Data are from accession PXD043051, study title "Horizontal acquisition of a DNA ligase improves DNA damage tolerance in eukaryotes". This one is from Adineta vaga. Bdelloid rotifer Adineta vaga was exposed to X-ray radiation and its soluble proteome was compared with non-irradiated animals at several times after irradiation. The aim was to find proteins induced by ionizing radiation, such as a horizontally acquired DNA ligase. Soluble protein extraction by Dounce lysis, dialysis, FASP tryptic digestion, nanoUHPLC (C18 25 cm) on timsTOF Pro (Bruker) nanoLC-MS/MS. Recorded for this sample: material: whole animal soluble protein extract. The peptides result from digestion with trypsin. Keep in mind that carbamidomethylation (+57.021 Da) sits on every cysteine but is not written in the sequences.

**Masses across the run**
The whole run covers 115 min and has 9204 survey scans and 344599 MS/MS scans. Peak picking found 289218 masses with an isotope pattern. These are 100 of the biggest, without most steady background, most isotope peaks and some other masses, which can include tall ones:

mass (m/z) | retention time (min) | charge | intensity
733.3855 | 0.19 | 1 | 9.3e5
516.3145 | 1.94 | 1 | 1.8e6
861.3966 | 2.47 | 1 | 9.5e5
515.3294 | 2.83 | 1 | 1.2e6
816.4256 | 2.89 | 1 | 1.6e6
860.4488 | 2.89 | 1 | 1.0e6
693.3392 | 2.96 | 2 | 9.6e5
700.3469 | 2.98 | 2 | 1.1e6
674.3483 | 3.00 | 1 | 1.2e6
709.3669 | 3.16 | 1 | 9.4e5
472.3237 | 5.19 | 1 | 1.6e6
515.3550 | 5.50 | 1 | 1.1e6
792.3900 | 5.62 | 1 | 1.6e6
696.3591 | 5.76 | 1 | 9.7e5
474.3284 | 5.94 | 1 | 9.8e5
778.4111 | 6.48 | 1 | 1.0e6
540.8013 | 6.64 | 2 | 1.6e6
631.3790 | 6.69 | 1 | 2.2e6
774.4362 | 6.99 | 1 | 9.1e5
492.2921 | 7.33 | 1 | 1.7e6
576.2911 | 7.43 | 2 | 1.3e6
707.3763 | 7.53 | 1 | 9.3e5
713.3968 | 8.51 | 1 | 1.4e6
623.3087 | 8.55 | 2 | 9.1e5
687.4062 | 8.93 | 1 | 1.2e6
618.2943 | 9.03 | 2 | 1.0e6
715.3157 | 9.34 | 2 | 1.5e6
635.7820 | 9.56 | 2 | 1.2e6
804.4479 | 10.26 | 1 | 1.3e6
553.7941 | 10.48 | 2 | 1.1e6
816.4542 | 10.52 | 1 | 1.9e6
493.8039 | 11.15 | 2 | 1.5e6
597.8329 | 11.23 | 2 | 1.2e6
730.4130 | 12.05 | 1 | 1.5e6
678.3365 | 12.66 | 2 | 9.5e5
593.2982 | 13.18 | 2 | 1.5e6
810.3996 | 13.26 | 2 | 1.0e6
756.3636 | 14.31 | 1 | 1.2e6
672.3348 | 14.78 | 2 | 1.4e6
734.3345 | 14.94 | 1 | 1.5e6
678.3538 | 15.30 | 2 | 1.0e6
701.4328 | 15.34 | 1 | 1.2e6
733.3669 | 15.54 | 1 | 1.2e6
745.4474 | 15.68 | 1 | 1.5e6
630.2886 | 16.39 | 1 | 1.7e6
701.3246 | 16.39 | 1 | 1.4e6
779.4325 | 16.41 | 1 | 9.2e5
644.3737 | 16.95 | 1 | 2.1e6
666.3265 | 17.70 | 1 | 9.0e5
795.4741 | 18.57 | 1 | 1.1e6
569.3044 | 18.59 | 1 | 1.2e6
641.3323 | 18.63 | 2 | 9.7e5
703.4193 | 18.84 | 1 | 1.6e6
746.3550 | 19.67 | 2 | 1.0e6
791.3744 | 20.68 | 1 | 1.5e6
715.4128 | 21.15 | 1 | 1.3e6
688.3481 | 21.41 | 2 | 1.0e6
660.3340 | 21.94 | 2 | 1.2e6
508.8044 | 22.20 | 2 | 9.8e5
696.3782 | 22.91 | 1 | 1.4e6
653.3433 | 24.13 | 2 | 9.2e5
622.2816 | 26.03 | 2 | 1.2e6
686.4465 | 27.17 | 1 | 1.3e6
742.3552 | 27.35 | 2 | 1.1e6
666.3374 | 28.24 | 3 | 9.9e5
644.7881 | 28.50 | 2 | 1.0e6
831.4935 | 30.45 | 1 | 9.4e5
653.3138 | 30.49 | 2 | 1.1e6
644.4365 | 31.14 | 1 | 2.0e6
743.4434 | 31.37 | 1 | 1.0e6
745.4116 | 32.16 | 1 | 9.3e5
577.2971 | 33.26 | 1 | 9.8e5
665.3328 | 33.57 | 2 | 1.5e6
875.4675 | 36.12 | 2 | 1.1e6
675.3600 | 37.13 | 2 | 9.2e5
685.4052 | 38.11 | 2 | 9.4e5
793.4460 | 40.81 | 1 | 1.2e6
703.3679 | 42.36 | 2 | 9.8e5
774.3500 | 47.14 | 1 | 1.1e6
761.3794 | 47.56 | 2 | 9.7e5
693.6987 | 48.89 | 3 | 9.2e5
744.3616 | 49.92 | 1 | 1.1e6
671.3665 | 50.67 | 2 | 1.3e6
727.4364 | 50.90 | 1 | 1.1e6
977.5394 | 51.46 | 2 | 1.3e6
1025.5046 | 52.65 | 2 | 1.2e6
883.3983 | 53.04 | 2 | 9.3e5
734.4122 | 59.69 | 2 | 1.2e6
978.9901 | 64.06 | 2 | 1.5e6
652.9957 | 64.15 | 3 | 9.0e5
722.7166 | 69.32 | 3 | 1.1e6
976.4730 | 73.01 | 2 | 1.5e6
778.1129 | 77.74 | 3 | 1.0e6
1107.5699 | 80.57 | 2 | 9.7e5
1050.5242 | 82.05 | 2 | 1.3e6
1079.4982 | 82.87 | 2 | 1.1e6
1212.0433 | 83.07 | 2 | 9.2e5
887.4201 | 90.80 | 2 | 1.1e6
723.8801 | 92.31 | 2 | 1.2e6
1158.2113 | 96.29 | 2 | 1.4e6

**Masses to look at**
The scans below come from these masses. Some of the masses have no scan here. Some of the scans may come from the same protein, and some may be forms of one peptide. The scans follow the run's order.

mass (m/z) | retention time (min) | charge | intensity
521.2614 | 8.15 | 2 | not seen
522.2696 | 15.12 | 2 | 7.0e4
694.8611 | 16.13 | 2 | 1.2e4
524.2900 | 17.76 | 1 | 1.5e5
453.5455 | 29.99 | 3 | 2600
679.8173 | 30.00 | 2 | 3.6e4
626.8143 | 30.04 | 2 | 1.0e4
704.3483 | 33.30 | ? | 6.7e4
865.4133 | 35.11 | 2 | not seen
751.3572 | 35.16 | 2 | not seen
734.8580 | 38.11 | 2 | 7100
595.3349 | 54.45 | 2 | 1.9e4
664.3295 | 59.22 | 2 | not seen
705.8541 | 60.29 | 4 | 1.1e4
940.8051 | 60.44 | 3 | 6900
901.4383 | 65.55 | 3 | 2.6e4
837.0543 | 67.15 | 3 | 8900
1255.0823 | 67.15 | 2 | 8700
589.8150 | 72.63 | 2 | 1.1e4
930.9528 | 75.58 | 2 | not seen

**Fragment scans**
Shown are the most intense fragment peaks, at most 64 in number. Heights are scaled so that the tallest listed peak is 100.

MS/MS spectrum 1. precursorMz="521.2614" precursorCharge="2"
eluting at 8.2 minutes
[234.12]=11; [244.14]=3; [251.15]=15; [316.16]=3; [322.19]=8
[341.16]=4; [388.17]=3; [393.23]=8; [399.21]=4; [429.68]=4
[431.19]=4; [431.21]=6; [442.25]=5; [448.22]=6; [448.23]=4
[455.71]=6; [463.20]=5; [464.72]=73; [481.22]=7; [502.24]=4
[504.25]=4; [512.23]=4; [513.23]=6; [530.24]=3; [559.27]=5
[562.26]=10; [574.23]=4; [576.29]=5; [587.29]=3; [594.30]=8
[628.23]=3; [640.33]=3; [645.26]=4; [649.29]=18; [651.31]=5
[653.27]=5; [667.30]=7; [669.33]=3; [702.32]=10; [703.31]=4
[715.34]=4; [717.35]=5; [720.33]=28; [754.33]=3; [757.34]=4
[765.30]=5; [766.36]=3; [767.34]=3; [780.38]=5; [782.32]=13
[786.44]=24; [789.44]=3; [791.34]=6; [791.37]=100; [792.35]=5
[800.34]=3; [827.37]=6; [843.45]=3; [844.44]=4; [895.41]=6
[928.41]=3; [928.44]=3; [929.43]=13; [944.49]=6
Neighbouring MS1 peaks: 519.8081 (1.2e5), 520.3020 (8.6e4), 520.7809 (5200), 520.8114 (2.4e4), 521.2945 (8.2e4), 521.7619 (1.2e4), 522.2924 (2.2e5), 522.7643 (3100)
Rank 1: IHAASNWDK, probability 99%
From: FACT complex subunit SSRP1 (EDS130_LOCUS22669, A0A814QK38, Adineta ricciae)
Fragment ions: [(791.37, "y7"), (464.72, "y8²⁺"), (720.33, "y6"), (649.29, "y5"), (251.15, "b2"), (562.26, "y4"), (702.32, "y6-H2O"), (322.19, "b3"), (393.23, "b4"), (594.30, "b6"), (895.41, "b8"), (448.22, "y3"), (455.71, "y8-H2O²⁺"), (576.29, "b6-H2O"), (780.38, "b7"), (703.31, "y6-NH3"), (928.44, "y8")]

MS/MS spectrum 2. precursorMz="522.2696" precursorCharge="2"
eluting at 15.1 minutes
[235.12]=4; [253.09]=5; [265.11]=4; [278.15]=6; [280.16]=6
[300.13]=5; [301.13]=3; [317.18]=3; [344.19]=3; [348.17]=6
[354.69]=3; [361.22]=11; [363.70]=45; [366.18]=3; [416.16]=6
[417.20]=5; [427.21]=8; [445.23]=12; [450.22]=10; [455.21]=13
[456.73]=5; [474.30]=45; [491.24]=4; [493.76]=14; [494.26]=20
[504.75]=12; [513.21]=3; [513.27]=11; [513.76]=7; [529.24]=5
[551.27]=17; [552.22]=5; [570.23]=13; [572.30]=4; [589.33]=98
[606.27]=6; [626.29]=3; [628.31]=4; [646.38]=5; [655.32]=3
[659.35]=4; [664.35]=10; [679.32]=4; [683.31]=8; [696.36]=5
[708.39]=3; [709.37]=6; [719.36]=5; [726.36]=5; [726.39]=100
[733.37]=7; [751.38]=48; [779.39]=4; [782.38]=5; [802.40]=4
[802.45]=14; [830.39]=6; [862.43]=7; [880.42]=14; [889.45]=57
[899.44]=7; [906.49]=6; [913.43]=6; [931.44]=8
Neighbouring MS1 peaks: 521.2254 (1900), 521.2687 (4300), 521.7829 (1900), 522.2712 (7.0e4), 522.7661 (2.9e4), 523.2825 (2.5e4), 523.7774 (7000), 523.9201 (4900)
Rank 1: GPYHDIVSR, probability 99%
From: FACT complex subunit SSRP1 (EDS130_LOCUS22669, A0A814QK38, Adineta ricciae)
Fragment ions: [(726.39, "y6"), (589.33, "y5"), (889.45, "y7"), (474.30, "y4"), (363.70, "y6²⁺"), (493.76, "y8²⁺"), (455.21, "b4"), (570.23, "b5"), (445.23, "y7²⁺"), (513.27, "prec-H2O²⁺"), (361.22, "y3"), (683.31, "b6"), (427.21, "a4"), (513.76, "prec-NH3²⁺"), (709.37, "y6-NH3"), (416.16, "internal YHD"), (253.09, "internal HD"), (782.38, "b7"), (529.24, "internal YHDI"), (552.22, "b5-H2O"), (300.13, "b3-H2O"), (572.30, "y5-NH3"), (366.18, "internal HDI"), (708.39, "y6-H2O"), (301.13, "internal YH"), (344.19, "y3-NH3"), (354.69, "y6-H2O²⁺"), (655.32, "a6"), (626.29, "internal PYHDI"), (513.21, "internal PYHD")]

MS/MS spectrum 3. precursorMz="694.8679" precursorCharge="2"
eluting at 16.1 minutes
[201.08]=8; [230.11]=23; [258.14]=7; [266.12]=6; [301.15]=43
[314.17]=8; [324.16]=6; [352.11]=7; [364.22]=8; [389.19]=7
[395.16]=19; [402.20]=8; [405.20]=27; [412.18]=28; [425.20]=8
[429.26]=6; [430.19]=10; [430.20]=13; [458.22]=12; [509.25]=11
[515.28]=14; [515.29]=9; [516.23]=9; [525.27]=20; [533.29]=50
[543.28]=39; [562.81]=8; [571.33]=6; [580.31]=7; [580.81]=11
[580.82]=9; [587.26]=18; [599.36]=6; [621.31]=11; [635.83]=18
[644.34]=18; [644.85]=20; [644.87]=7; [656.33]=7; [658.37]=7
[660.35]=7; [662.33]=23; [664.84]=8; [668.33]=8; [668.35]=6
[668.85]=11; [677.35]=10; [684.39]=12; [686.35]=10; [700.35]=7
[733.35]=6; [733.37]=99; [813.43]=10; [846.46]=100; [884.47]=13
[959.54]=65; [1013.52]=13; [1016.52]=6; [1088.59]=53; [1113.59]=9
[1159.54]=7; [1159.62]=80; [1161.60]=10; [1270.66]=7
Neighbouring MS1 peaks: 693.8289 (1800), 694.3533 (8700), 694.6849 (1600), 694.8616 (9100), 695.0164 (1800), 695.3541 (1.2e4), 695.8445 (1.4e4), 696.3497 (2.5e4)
Rank 1: TQAELIAEKEEK, probability 99%
From: Uncharacterized protein (XAT740_LOCUS16463, A0A814LDQ2, Adineta ricciae)
Fragment ions: [(846.46, "y7"), (733.37, "y6"), (1159.62, "y10"), (959.54, "y8"), (1088.59, "y9"), (533.29, "y4"), (301.15, "b3"), (543.28, "b5"), (412.18, "b4-H2O"), (405.20, "y3"), (230.11, "b2"), (662.33, "y5"), (644.85, "y11²⁺+i"), (525.27, "b5-H2O"), (635.83, "y11-NH3²⁺"), (644.34, "y11²⁺"), (515.28, "y4-H2O"), (458.22, "internal AEKE"), (686.35, "prec-NH3²⁺"), (430.19, "b4"), (516.23, "internal EKEE"), (1113.59, "b10"), (402.20, "a4"), (314.17, "internal AEL"), (1270.66, "y11-NH3"), (258.14, "y2-H2O"), (580.31, "y10²⁺")]

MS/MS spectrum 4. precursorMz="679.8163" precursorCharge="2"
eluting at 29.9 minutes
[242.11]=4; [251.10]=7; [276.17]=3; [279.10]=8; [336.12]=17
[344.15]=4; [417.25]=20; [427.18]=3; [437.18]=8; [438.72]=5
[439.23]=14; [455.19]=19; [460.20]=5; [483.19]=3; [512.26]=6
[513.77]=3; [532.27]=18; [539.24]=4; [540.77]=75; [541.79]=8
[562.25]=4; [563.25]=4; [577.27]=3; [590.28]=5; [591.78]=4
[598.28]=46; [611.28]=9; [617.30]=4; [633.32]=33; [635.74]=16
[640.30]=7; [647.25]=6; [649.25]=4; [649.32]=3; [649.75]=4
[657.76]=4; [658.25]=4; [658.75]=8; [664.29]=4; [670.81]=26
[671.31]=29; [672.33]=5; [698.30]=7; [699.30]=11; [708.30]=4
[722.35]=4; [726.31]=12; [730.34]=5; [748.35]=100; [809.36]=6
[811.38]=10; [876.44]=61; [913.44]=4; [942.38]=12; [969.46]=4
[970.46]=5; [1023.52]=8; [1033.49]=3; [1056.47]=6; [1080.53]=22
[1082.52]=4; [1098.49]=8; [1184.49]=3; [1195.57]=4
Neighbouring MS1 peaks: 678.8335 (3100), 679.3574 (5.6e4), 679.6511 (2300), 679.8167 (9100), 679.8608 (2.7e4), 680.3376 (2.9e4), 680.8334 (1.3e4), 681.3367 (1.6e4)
Rank 1: YDGFKDTDIER, probability 99%
From: FACT complex subunit SSRP1 (EDS130_LOCUS22669, A0A814QK38, Adineta ricciae)
Fragment ions: [(748.35, "y6"), (540.77, "y9²⁺"), (876.44, "y7"), (598.28, "y10²⁺"), (633.32, "y5"), (671.31, "prec-NH3²⁺"), (670.81, "prec-H2O²⁺"), (1080.53, "y9"), (417.25, "y3"), (455.19, "a4"), (532.27, "y4"), (336.12, "b3"), (942.38, "b8"), (726.31, "b6"), (611.28, "b5"), (279.10, "b2"), (1023.52, "y8"), (251.10, "a2"), (512.26, "y8²⁺"), (809.36, "b7-H2O"), (460.20, "internal KDTD"), (438.72, "y7²⁺"), (730.34, "y6-H2O"), (708.30, "b6-H2O"), (1195.57, "y10"), (276.17, "internal FK"), (1184.49, "b10"), (483.19, "b4")]

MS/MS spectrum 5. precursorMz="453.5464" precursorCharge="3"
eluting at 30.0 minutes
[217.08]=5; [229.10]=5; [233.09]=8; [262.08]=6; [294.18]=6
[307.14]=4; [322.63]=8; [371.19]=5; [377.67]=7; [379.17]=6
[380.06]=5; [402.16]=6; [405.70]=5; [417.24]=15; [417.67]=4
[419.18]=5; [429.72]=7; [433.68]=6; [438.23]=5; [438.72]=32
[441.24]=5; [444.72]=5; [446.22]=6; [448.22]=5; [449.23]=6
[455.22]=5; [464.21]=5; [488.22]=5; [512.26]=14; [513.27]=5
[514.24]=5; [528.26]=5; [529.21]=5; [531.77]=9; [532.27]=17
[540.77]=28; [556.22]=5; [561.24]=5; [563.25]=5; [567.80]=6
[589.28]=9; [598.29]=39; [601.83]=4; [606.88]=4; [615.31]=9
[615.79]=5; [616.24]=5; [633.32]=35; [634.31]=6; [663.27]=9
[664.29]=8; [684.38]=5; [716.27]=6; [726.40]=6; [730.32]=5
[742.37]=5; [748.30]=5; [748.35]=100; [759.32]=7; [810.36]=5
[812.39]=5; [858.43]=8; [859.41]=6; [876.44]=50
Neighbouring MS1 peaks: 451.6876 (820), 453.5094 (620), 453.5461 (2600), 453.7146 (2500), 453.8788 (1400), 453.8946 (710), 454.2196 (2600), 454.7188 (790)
Same neutral mass as scan 4, in a different charge state and at about the same time. Shared peaks include that scan's y4, y5, y6, y7, y7²⁺, y8²⁺, y9²⁺ and y10²⁺.
Rank 1: YDGFKDTDIER, probability 99%
From: FACT complex subunit SSRP1 (EDS130_LOCUS22669, A0A814QK38, Adineta ricciae)
Fragment ions: [(748.35, "y6"), (876.44, "y7"), (598.29, "y10²⁺"), (633.32, "y5"), (438.72, "y7²⁺"), (540.77, "y9²⁺"), (532.27, "y4"), (417.24, "y3"), (512.26, "y8²⁺"), (615.31, "y5-H2O"), (531.77, "y9-H2O²⁺"), (589.28, "y10-H2O²⁺"), (858.43, "y7-H2O"), (429.72, "y7-H2O²⁺"), (859.41, "y7-NH3"), (448.22, "internal DGFK"), (217.08, "internal DT"), (730.32, "y6-H2O")]

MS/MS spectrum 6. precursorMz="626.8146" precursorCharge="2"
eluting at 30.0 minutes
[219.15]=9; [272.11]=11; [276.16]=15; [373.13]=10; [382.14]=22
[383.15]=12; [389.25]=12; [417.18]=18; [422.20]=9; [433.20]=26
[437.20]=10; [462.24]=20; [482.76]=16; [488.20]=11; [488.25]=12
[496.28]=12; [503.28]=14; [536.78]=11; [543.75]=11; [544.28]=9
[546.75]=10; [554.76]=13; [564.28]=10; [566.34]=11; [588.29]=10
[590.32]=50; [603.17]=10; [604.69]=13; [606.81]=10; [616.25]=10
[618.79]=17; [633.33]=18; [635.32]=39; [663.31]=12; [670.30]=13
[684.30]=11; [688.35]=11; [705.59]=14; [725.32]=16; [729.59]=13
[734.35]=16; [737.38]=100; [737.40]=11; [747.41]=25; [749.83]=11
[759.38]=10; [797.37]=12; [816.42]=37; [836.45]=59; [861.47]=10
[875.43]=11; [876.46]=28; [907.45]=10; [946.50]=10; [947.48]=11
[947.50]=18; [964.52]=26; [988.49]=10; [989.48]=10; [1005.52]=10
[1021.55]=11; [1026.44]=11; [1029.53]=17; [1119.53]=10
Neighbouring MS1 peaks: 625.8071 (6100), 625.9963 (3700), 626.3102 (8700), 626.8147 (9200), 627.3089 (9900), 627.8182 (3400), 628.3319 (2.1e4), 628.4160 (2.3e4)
Rank 1: SGGSQVFSNIEK, probability 99%
From: FACT complex subunit SSRP1 (EDS130_LOCUS22669, A0A814QK38, Adineta ricciae)
Fragment ions: [(737.38, "y6"), (836.45, "y7"), (590.32, "y5"), (964.52, "y8"), (462.24, "internal SQVF"), (417.18, "b5"), (482.76, "y8²⁺"), (276.16, "y2"), (503.28, "y4"), (663.31, "b7"), (947.48, "y8-NH3"), (946.50, "y8-H2O")]

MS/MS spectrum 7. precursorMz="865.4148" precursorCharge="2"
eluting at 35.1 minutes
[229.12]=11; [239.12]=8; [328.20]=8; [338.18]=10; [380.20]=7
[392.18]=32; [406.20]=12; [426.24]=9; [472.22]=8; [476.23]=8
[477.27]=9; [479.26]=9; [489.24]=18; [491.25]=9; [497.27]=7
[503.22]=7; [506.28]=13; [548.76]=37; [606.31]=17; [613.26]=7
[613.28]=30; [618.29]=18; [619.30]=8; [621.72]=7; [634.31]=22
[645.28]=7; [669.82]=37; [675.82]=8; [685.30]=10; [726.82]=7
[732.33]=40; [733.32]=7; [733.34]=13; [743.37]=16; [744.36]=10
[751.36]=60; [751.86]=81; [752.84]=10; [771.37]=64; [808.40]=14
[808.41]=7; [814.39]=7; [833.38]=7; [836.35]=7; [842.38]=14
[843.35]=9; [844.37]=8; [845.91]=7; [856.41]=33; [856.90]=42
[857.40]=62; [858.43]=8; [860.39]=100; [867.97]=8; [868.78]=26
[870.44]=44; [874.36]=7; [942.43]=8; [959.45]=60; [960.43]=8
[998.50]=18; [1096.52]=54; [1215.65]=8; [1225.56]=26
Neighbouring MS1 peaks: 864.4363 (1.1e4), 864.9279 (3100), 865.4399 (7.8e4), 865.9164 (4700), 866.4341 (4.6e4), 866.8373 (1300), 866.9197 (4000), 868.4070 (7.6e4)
Rank 1: DIYLEHVQNEGQER, probability 99%
From: FACT complex subunit SSRP1 (EDS130_LOCUS22669, A0A814QK38, Adineta ricciae)
Fragment ions: [(860.39, "y7"), (751.86, "y12²⁺+i"), (771.37, "b6"), (857.40, "prec-NH3²⁺+i"), (751.36, "y12²⁺"), (959.45, "y8"), (1096.52, "y9"), (870.44, "b7"), (856.90, "prec-NH3²⁺"), (732.33, "y6"), (669.82, "y11²⁺"), (548.76, "y9²⁺"), (856.41, "prec-H2O²⁺"), (392.18, "b3"), (613.28, "y10²⁺"), (1225.56, "y10"), (634.31, "b5"), (489.24, "y4"), (998.50, "b8"), (618.29, "y5"), (606.31, "a5"), (743.37, "a6"), (842.38, "y7-H2O"), (406.20, "internal YLE"), (229.12, "b2"), (843.35, "y7-NH3"), (479.26, "internal LEHV"), (472.22, "y4-NH3"), (942.43, "y8-NH3"), (380.20, "internal LEH")]

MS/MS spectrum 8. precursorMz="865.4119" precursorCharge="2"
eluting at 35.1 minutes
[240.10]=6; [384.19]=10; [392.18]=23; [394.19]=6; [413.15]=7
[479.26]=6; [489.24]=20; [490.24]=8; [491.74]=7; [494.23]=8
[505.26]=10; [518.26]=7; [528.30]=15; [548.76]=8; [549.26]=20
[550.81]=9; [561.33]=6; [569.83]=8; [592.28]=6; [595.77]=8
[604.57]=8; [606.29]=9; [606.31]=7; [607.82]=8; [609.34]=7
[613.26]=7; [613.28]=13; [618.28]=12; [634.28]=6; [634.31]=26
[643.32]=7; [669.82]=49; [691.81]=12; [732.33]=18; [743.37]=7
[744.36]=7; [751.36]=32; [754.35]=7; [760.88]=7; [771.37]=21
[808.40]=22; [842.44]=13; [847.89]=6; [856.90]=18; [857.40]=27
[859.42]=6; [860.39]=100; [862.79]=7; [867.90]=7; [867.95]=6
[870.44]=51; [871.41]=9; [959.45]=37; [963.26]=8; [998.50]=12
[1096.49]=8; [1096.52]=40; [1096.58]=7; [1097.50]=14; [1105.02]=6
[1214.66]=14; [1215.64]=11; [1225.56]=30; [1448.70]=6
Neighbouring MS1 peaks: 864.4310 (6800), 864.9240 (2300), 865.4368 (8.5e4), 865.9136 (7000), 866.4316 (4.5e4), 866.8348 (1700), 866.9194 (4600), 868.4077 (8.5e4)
Same precursor as scan 7 and at about the same time. The peaks in common include that scan's y7, y8, y9, y9²⁺, y10, y10²⁺, y11²⁺ and y12²⁺.
Rank 1: DIYLEHVQNEGQER, probability 99%
From: FACT complex subunit SSRP1 (EDS130_LOCUS22669, A0A814QK38, Adineta ricciae)
Fragment ions: [(860.39, "y7"), (870.44, "b7"), (669.82, "y11²⁺"), (1096.52, "y9"), (959.45, "y8"), (751.36, "y12²⁺"), (1225.56, "y10"), (857.40, "prec-NH3²⁺+i"), (634.31, "b5"), (392.18, "b3"), (771.37, "b6"), (489.24, "y4"), (732.33, "y6"), (856.90, "prec-NH3²⁺"), (613.28, "y10²⁺"), (842.44, "a7"), (998.50, "b8"), (618.28, "y5"), (505.26, "b4"), (548.76, "y9²⁺"), (606.31, "a5"), (743.37, "a6"), (479.26, "internal LEHV")]

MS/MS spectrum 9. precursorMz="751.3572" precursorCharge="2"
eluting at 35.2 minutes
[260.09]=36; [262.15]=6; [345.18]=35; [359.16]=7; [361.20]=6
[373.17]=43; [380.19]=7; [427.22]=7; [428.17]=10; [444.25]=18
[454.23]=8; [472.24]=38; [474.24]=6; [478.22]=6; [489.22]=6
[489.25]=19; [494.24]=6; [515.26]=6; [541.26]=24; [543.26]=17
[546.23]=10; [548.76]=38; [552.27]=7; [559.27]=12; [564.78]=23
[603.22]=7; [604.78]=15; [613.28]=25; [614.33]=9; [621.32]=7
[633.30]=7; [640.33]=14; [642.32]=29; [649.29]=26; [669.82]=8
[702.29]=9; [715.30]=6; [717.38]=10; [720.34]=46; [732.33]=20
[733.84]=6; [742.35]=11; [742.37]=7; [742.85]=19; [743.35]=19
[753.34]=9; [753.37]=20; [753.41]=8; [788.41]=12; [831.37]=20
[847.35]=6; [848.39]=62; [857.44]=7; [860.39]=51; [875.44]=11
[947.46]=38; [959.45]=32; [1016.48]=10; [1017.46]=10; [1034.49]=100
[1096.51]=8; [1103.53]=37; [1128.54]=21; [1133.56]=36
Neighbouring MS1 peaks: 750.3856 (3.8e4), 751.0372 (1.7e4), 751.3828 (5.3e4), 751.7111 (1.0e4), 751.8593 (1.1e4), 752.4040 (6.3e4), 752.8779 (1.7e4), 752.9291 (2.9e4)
Against scan 8, the neutral mass is about 228.11 Da lighter. The peaks in common include that scan's y4, y6, y7, y8, y9, y9²⁺, y10²⁺ and y11²⁺. Shifted by that mass: that scan's b6 to 543.26 (b4 here), b7 to 642.32 (b5 here).
Rank 1: YLEHVQNEGQER, probability 99%
From: FACT complex subunit SSRP1 (EDS130_LOCUS22669, A0A814QK38, Adineta ricciae)
Fragment ions: [(860.39, "y7"), (548.76, "y9²⁺"), (959.45, "y8"), (642.32, "b5"), (613.28, "y10²⁺"), (732.33, "y6"), (743.35, "prec-NH3²⁺+i"), (742.85, "prec-NH3²⁺"), (489.25, "y4"), (543.26, "b4"), (604.78, "y10-NH3²⁺"), (742.35, "prec-H2O²⁺"), (614.33, "a5"), (669.82, "y11²⁺"), (1096.51, "y9"), (715.30, "y6-NH3"), (515.26, "a4")]

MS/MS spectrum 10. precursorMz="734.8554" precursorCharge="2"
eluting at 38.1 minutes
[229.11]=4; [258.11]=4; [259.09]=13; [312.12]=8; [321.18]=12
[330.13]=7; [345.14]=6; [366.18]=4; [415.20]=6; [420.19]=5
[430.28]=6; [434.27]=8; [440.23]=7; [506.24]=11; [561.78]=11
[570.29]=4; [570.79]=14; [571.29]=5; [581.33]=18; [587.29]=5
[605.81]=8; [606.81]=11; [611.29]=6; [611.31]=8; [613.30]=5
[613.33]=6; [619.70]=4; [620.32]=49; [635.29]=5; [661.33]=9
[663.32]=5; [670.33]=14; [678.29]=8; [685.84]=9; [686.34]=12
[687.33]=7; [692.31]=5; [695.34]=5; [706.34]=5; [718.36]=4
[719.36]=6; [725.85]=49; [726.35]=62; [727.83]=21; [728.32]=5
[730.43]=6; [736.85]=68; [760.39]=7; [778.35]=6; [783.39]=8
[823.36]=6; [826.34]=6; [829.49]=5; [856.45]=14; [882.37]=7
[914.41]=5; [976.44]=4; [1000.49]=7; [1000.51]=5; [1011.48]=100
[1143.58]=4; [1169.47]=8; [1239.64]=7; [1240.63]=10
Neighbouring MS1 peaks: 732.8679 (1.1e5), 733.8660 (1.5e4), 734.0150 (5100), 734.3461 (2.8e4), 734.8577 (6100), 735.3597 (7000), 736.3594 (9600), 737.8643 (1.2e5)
Rank 1: EEAKPMSDFLSSK, probability 99%
From: FACT complex subunit SSRP1 (EDS130_LOCUS22669, A0A814QK38, Adineta ricciae)
Fragment ions: [(1011.48, "y9"), (726.35, "prec-NH3²⁺"), (725.85, "prec-H2O²⁺"), (581.33, "y5"), (670.33, "y12²⁺"), (259.09, "b2"), (321.18, "y3"), (561.78, "y10-NH3²⁺"), (506.24, "y9²⁺"), (661.33, "y12-H2O²⁺"), (605.81, "y11²⁺"), (783.39, "y7"), (434.27, "y4"), (312.12, "b3-H2O"), (330.13, "b3"), (914.41, "y8"), (570.29, "y10²⁺")]

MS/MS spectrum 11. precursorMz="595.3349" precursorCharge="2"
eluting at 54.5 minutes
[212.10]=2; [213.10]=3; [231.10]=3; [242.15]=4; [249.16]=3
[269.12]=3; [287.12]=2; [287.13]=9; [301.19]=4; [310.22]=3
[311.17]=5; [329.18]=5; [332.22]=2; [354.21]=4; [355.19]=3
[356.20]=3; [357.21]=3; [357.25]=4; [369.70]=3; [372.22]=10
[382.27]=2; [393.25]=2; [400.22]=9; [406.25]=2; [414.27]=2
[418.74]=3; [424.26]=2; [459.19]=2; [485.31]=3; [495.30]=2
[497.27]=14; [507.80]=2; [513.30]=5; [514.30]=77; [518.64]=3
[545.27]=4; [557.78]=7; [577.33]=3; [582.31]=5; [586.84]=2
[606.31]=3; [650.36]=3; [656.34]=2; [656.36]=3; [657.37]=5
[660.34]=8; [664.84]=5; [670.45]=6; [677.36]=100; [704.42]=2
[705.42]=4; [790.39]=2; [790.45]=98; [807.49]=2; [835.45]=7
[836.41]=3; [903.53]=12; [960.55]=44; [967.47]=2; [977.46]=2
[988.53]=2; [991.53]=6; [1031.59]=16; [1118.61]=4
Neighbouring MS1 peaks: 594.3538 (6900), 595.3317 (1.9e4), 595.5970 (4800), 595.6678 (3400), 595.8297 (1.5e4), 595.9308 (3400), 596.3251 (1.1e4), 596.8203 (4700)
Rank 1: ASAGLLYPLER, probability 99%
From: FACT complex subunit SSRP1 (EDS130_LOCUS22669, A0A814QK38, Adineta ricciae)
Fragment ions: [(677.36, "y5"), (790.45, "y6"), (514.30, "y4"), (960.55, "y8"), (1031.59, "y9"), (497.27, "y4-NH3"), (903.53, "y7"), (372.22, "a5"), (287.13, "b4"), (400.22, "b5"), (660.34, "y5-NH3"), (329.18, "internal SAGL"), (513.30, "b6"), (242.15, "internal AGL"), (1118.61, "y10"), (485.31, "a6"), (269.12, "b4-H2O"), (212.10, "b3-H2O"), (495.30, "b6-H2O")]

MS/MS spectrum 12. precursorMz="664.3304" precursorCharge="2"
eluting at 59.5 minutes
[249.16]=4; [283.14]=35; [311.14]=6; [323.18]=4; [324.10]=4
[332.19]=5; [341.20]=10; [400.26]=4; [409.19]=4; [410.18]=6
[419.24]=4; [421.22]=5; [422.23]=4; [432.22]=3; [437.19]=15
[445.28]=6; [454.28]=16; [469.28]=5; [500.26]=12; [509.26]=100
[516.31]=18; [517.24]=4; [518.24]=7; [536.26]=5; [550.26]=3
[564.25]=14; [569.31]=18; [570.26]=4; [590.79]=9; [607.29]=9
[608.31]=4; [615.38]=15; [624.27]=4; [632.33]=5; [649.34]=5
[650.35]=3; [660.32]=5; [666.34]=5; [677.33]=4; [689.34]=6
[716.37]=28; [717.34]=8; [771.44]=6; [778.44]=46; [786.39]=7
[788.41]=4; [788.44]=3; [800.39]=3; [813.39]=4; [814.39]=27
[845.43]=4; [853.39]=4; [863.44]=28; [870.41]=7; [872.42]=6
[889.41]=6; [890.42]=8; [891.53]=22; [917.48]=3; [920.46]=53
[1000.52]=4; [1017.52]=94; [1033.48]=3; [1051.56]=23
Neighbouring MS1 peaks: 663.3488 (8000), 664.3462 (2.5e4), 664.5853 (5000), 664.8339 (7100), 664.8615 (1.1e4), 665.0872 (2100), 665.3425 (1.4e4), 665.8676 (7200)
Rank 1: FYPGFFDLHGK, probability 99%
From: FACT complex subunit SSRP1 (EDS130_LOCUS22669, A0A814QK38, Adineta ricciae)
Fragment ions: [(509.26, "y9²⁺"), (1017.52, "y9"), (920.46, "y8"), (283.14, "a2"), (716.37, "y6"), (863.44, "y7"), (569.31, "y5"), (454.28, "y4"), (564.25, "internal PGFFD"), (500.26, "y9-H2O²⁺"), (341.20, "y3"), (590.79, "y10²⁺"), (311.14, "b2"), (323.18, "y3-H2O"), (677.33, "internal PGFFDL"), (845.43, "y7-H2O"), (432.22, "y7²⁺")]
Probable co-eluting peptide: LYCIYVAIGQK, charge 2, m/z 664.36; its peaks: b3 437.19, y4 445.28, y5 516.31, y6 615.38, y7 778.44, y8 891.53, y9 1051.56

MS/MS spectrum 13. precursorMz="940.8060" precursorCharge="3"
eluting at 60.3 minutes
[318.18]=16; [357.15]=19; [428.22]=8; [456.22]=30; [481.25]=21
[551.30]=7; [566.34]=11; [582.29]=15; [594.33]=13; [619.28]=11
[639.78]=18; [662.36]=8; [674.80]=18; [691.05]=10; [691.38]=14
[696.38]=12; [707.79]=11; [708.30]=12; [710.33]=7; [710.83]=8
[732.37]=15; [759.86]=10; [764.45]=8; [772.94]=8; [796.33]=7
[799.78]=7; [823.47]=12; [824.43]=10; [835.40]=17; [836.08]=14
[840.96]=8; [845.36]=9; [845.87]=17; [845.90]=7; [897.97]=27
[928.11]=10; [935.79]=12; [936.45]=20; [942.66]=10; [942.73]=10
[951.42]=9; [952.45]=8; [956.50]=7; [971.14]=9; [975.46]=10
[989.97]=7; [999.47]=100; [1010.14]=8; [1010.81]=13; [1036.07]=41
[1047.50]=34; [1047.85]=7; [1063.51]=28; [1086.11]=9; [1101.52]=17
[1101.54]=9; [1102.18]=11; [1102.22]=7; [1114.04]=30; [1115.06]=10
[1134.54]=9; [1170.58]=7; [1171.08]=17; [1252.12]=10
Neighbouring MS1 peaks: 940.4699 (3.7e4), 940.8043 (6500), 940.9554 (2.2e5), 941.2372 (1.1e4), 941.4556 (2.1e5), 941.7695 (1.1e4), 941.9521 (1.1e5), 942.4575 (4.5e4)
Rank 1: GFIYITKPPIYIHHDDVASCGFNR, probability 90%
From: FACT complex subunit SSRP1 (EDS130_LOCUS22669, A0A814QK38, Adineta ricciae)
Fragment ions: [(999.47, "y17²⁺"), (1114.04, "y19²⁺"), (1063.51, "y18²⁺"), (481.25, "b4"), (845.87, "y14²⁺"), (1171.08, "y20²⁺+i"), (318.18, "b3"), (594.33, "b5"), (708.30, "y12²⁺+i"), (823.47, "b7"), (566.34, "a5"), (707.79, "y12²⁺"), (1252.12, "y21²⁺"), (840.96, "b14²⁺"), (1170.58, "y20²⁺")]
Probable co-eluting peptide: NGGQVYLDGANMNAQVGLCRPGDYGSDVSHLNLHK, charge 4, m/z 939.95; its peaks: b5 456.22, b6 619.28, b7 732.37, b10 975.46

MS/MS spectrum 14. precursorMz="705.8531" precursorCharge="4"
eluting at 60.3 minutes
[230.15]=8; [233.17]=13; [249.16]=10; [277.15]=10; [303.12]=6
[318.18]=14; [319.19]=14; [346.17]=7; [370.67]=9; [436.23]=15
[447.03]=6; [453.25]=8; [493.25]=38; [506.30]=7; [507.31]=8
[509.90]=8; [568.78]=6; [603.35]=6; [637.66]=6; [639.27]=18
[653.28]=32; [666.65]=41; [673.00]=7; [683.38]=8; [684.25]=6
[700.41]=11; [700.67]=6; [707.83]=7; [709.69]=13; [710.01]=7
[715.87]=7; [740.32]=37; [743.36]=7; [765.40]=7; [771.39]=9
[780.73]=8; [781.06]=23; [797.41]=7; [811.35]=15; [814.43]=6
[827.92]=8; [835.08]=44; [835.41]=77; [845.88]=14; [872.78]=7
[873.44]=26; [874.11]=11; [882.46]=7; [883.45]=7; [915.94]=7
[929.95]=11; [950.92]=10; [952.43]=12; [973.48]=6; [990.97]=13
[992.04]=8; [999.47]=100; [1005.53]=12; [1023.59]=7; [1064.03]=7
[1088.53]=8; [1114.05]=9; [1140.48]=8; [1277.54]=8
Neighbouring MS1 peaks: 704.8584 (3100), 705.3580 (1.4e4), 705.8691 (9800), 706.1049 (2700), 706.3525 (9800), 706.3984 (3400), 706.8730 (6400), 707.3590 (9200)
Same neutral mass as scan 13, in a different charge state and at about the same time. Shared peaks include that scan's b3, y14²⁺, y17²⁺ and y19²⁺.
Rank 1: GFIYITKPPIYIHHDDVASCGFNR, probability 99%
From: FACT complex subunit SSRP1 (EDS130_LOCUS22669, A0A814QK38, Adineta ricciae)
Fragment ions: [(999.47, "y17²⁺"), (835.41, "y21³⁺+i"), (835.08, "y21³⁺"), (666.65, "y17³⁺"), (493.25, "y4"), (740.32, "y6"), (653.28, "y5"), (639.27, "y11²⁺"), (811.35, "y7"), (436.23, "y3"), (845.88, "y14²⁺"), (318.18, "b3"), (990.97, "y17-NH3²⁺"), (1005.53, "b17²⁺"), (277.15, "internal IY"), (249.16, "internal IY-CO"), (950.92, "y16²⁺"), (1114.05, "y19²⁺"), (370.67, "y6²⁺"), (780.73, "y20³⁺"), (230.15, "internal TK"), (1140.48, "y10"), (509.90, "y13³⁺"), (1277.54, "y11"), (506.30, "internal YITK"), (872.78, "y22³⁺"), (637.66, "b16³⁺")]

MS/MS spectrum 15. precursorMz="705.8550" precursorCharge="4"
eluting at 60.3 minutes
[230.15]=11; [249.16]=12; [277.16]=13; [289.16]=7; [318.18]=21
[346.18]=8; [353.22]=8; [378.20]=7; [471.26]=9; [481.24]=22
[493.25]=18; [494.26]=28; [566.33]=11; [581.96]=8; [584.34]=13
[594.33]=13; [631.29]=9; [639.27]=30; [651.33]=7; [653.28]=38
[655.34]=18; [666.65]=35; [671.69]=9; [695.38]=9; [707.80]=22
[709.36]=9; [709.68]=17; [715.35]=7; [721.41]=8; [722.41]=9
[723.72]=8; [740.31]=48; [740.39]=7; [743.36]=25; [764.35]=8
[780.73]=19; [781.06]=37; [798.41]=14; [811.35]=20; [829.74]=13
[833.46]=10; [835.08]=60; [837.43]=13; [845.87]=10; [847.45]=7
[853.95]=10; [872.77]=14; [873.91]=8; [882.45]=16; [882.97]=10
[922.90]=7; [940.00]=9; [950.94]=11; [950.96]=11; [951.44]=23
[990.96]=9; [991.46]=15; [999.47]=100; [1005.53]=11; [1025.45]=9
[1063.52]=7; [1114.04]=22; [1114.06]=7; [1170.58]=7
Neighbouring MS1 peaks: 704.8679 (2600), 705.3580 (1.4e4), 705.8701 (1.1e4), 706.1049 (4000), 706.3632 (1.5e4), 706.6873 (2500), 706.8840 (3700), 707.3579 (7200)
Same neutral mass as scan 13, in a different charge state and at about the same time. Shared peaks include scan 13's b4, b5, y12²⁺, y14²⁺, y17²⁺, y18²⁺, y19²⁺ and y20²⁺.
Rank 1: GFIYITKPPIYIHHDDVASCGFNR, probability 99%
From: FACT complex subunit SSRP1 (EDS130_LOCUS22669, A0A814QK38, Adineta ricciae)
Fragment ions: [(999.47, "y17²⁺"), (835.08, "y21³⁺"), (740.31, "y6"), (653.28, "y5"), (781.06, "y20³⁺+i"), (666.65, "y17³⁺"), (639.27, "y11²⁺"), (951.44, "y16²⁺+i"), (1114.04, "y19²⁺"), (481.24, "b4"), (707.80, "y12²⁺"), (318.18, "b3"), (811.35, "y7"), (780.73, "y20³⁺"), (493.25, "y4"), (991.46, "y17-NH3²⁺+i"), (872.77, "y22³⁺"), (277.16, "internal IY"), (594.33, "b5"), (584.34, "internal PPIYI"), (249.16, "internal IY-CO"), (566.33, "a5"), (1005.53, "b17²⁺"), (230.15, "internal TK"), (950.94, "y16²⁺"), (845.87, "y14²⁺"), (695.38, "b6"), (990.96, "y17-NH3²⁺"), (471.26, "internal PPIY"), (1025.45, "y9"), (721.41, "internal PPIYIH"), (764.35, "y13²⁺"), (289.16, "y2"), (1063.52, "y18²⁺"), (378.20, "internal YIT"), (1170.58, "y20²⁺")]

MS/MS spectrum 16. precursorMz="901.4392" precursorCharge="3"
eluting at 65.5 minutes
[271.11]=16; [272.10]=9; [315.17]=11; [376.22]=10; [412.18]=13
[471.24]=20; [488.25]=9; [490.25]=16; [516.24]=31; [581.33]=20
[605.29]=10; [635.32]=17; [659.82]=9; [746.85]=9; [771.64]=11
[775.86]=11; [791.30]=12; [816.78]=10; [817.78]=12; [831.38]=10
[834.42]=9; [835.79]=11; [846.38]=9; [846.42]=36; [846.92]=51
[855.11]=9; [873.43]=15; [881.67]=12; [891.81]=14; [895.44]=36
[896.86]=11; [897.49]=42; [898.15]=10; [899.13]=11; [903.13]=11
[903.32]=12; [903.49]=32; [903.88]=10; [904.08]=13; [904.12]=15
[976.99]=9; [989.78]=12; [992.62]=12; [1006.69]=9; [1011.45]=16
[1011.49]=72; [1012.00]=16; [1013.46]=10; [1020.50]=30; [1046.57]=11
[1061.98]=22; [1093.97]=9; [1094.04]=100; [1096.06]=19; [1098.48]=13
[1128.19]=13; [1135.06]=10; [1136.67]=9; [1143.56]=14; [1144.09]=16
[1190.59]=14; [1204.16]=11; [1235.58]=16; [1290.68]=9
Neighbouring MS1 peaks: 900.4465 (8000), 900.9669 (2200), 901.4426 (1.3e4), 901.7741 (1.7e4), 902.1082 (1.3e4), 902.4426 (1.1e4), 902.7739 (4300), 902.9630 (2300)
Rank 1: SGGSQVFSNIEKEEAKPMSDFLSSK, probability 90%
From: FACT complex subunit SSRP1 (EDS130_LOCUS22669, A0A814QK38, Adineta ricciae)
Fragment ions: [(1094.04, "y19²⁺"), (1011.49, "y9"), (846.92, "b16²⁺+i"), (895.44, "prec-H2O³⁺"), (846.42, "b16²⁺"), (516.24, "b6"), (1020.50, "y18²⁺"), (581.33, "y5"), (315.17, "internal SQV"), (1135.06, "y20-NH3²⁺"), (488.25, "a6"), (746.85, "b14²⁺"), (846.38, "b9-H2O"), (834.42, "y22³⁺"), (976.99, "y17²⁺")]

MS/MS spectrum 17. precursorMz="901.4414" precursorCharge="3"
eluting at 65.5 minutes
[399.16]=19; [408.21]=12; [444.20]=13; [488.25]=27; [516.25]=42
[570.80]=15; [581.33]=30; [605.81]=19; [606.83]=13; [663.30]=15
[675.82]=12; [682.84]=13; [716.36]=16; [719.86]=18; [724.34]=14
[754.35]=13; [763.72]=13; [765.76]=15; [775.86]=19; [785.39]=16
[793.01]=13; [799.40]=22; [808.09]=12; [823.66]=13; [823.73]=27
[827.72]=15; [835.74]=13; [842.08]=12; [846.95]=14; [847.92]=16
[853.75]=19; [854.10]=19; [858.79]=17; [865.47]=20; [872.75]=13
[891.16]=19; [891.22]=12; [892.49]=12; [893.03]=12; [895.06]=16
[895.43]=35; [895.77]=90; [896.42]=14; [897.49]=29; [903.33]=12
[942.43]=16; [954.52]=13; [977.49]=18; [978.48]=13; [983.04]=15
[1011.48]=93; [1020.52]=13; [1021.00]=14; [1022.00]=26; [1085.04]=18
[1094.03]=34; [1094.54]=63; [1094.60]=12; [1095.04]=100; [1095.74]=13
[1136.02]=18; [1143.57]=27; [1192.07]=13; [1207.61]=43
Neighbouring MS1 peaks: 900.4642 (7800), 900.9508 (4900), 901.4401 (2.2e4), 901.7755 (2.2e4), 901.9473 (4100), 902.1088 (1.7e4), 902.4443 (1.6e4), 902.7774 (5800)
The same precursor as scan 16 and at about the same time. Recurring here: scan 16's b6, y5, y9, y18²⁺ and y19²⁺.
Rank 1: SGGSQVFSNIEKEEAKPMSDFLSSK, probability 90%
From: FACT complex subunit SSRP1 (EDS130_LOCUS22669, A0A814QK38, Adineta ricciae)
Fragment ions: [(1011.48, "y9"), (895.77, "prec-NH3³⁺"), (1207.61, "y21²⁺"), (516.25, "b6"), (895.43, "prec-H2O³⁺"), (1094.03, "y19²⁺"), (581.33, "y5"), (488.25, "a6"), (1143.57, "y20²⁺"), (605.81, "y11²⁺"), (399.16, "b5-H2O"), (977.49, "b10"), (1085.04, "y19-H2O²⁺"), (663.30, "b7"), (896.42, "y8-H2O"), (1020.52, "y18²⁺")]

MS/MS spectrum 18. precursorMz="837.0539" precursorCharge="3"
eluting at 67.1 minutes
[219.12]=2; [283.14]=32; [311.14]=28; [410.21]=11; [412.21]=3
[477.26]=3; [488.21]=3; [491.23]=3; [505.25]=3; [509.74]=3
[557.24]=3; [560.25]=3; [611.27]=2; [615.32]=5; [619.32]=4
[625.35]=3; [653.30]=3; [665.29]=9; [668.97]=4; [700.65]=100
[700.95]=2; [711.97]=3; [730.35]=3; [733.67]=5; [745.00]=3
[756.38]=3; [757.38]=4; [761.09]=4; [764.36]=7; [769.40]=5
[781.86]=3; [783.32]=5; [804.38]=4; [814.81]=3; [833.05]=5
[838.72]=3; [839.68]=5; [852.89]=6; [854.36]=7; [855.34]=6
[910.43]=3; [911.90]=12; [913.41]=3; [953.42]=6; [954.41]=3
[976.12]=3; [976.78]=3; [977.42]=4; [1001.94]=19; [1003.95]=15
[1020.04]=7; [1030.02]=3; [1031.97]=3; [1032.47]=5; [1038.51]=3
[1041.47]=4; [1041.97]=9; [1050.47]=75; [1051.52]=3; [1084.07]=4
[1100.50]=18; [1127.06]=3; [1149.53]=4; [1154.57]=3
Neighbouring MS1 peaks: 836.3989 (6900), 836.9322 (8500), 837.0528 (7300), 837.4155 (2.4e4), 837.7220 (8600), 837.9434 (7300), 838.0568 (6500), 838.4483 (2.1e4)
Rank 1: FYVPPGDVDSDAVEDFHQNVMK, probability 90%
From: a variant or close relative of FACT complex subunit SSRP1 (EDS130_LOCUS22669, A0A814QK38, Adineta ricciae)
Fragment ions: [(700.65, "y19³⁺"), (1050.47, "y19²⁺"), (283.14, "a2"), (311.14, "b2"), (1001.94, "y18²⁺"), (410.21, "b3"), (1041.97, "y19-NH3²⁺"), (953.42, "y17²⁺"), (1041.47, "y19-H2O²⁺"), (619.32, "y5"), (509.74, "y8²⁺")]

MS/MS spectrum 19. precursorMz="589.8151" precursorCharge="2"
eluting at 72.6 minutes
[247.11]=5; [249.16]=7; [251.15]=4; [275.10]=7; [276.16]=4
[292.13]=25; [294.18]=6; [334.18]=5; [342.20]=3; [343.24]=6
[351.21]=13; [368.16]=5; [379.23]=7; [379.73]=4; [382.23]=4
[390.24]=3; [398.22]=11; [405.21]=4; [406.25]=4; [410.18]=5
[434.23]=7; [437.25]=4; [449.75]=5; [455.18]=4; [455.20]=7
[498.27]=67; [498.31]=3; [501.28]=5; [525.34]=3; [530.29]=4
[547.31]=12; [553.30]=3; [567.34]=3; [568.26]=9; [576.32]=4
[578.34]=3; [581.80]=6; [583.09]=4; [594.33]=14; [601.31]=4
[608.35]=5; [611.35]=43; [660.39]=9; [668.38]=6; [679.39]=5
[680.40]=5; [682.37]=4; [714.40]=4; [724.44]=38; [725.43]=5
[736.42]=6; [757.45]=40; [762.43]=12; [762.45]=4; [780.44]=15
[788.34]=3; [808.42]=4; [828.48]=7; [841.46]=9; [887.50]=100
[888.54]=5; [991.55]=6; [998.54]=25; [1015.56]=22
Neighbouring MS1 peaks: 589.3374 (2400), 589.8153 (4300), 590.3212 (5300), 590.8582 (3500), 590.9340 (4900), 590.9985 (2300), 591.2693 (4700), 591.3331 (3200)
Rank 1: YQYIIFGFK, probability 99%
From: FACT complex subunit SSRP1 (EDS130_LOCUS22669, A0A814QK38, Adineta ricciae)
Fragment ions: [(887.50, "y7"), (498.27, "y4"), (611.35, "y5"), (724.44, "y6"), (998.54, "y8-NH3"), (292.13, "b2"), (1015.56, "y8"), (594.33, "y5-NH3"), (351.21, "y3"), (455.20, "b3"), (275.10, "b2-NH3"), (294.18, "y2"), (390.24, "internal YII")]

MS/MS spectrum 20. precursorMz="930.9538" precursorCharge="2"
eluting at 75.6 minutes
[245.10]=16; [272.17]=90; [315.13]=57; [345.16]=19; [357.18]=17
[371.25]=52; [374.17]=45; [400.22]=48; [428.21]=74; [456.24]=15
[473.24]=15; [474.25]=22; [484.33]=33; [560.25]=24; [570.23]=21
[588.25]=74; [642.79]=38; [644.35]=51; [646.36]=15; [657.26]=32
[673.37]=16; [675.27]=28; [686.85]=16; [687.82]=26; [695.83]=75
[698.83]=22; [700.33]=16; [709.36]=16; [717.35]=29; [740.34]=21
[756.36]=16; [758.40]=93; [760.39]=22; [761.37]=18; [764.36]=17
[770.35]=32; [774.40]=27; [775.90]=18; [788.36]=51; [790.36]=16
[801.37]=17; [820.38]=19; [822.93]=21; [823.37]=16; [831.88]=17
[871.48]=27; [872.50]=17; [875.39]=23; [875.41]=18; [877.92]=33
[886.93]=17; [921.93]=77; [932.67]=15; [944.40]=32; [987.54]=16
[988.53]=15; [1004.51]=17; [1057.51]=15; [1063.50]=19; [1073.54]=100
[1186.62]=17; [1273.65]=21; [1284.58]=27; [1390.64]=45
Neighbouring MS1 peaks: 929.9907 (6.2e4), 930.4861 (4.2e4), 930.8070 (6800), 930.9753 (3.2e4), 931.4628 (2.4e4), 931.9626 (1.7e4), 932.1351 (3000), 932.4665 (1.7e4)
Rank 1: AGDAICSLSDINCIVPR, probability 50%; or AGDAICSLSDINCLVPR, probability 50%
Mass alone cannot separate the I and L versions.
From: FACT complex subunit SSRP1 (EDS130_LOCUS22669, A0A814QK38, Adineta ricciae)
Fragment ions for the leading candidate: [(1073.54, "y9"), (758.40, "y6"), (272.17, "y2"), (921.93, "prec-H2O²⁺"), (428.21, "b5"), (588.25, "b6"), (315.13, "b4"), (371.25, "y3"), (788.36, "b8"), (644.35, "y5"), (400.22, "a5"), (484.33, "y4"), (657.26, "b7-H2O"), (770.35, "b8-H2O"), (717.35, "y12²⁺"), (675.27, "b7"), (871.48, "y7"), (560.25, "a6"), (875.39, "b9"), (570.23, "b6-H2O"), (1273.65, "y11"), (345.16, "internal AIC"), (357.18, "internal GDAI"), (1186.62, "y10"), (886.93, "y16-NH3²⁺")]

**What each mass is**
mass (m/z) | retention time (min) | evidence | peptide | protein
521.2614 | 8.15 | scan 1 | IHAASNWDK | FACT complex subunit SSRP1 (A0A814QK38)
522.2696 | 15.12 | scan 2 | GPYHDIVSR | FACT complex subunit SSRP1 (A0A814QK38)
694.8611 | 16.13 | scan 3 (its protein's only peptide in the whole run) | TQAELIAEKEEK | Uncharacterized protein (A0A814LDQ2) (rests on one peptide)
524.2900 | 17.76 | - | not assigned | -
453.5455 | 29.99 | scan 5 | YDGFKDTDIER | FACT complex subunit SSRP1 (A0A814QK38)
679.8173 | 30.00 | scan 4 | YDGFKDTDIER | FACT complex subunit SSRP1 (A0A814QK38)
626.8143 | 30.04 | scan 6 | SGGSQVFSNIEK | FACT complex subunit SSRP1 (A0A814QK38)
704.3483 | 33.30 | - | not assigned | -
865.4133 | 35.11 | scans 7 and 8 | DIYLEHVQNEGQER | FACT complex subunit SSRP1 (A0A814QK38)
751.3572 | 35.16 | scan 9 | YLEHVQNEGQER | FACT complex subunit SSRP1 (A0A814QK38)
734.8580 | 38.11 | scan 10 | EEAKPMSDFLSSK | FACT complex subunit SSRP1 (A0A814QK38)
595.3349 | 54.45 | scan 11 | ASAGLLYPLER | FACT complex subunit SSRP1 (A0A814QK38)
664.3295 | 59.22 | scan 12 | FYPGFFDLHGK | FACT complex subunit SSRP1 (A0A814QK38)
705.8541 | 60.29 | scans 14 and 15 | GFIYITKPPIYIHHDDVASCGFNR | FACT complex subunit SSRP1 (A0A814QK38)
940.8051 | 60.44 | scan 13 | GFIYITKPPIYIHHDDVASCGFNR | FACT complex subunit SSRP1 (A0A814QK38)
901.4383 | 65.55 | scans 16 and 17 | SGGSQVFSNIEKEEAKPMSDFLSSK | FACT complex subunit SSRP1 (A0A814QK38)
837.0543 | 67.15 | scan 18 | FYVPPGDVDSDAVEDFHQNVMK | a variant or close relative of FACT complex subunit SSRP1 (A0A814QK38)
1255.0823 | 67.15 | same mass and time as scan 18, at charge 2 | FYVPPGDVDSDAVEDFHQNVMK | a variant or close relative of FACT complex subunit SSRP1 (A0A814QK38)
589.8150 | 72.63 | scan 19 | YQYIIFGFK | FACT complex subunit SSRP1 (A0A814QK38)
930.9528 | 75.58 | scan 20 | AGDAICSLSDINCIVPR (I or L uncertain) | FACT complex subunit SSRP1 (A0A814QK38)

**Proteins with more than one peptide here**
- Scans 1, 2, 4, 5, 6, 7, 8, 9, 10, 11, 12, 13, 14, 15, 16, 17, 18, 19 and 20: 14 peptides of FACT complex subunit SSRP1 (EDS130_LOCUS22669, A0A814QK38, Adineta ricciae) or of its close relatives.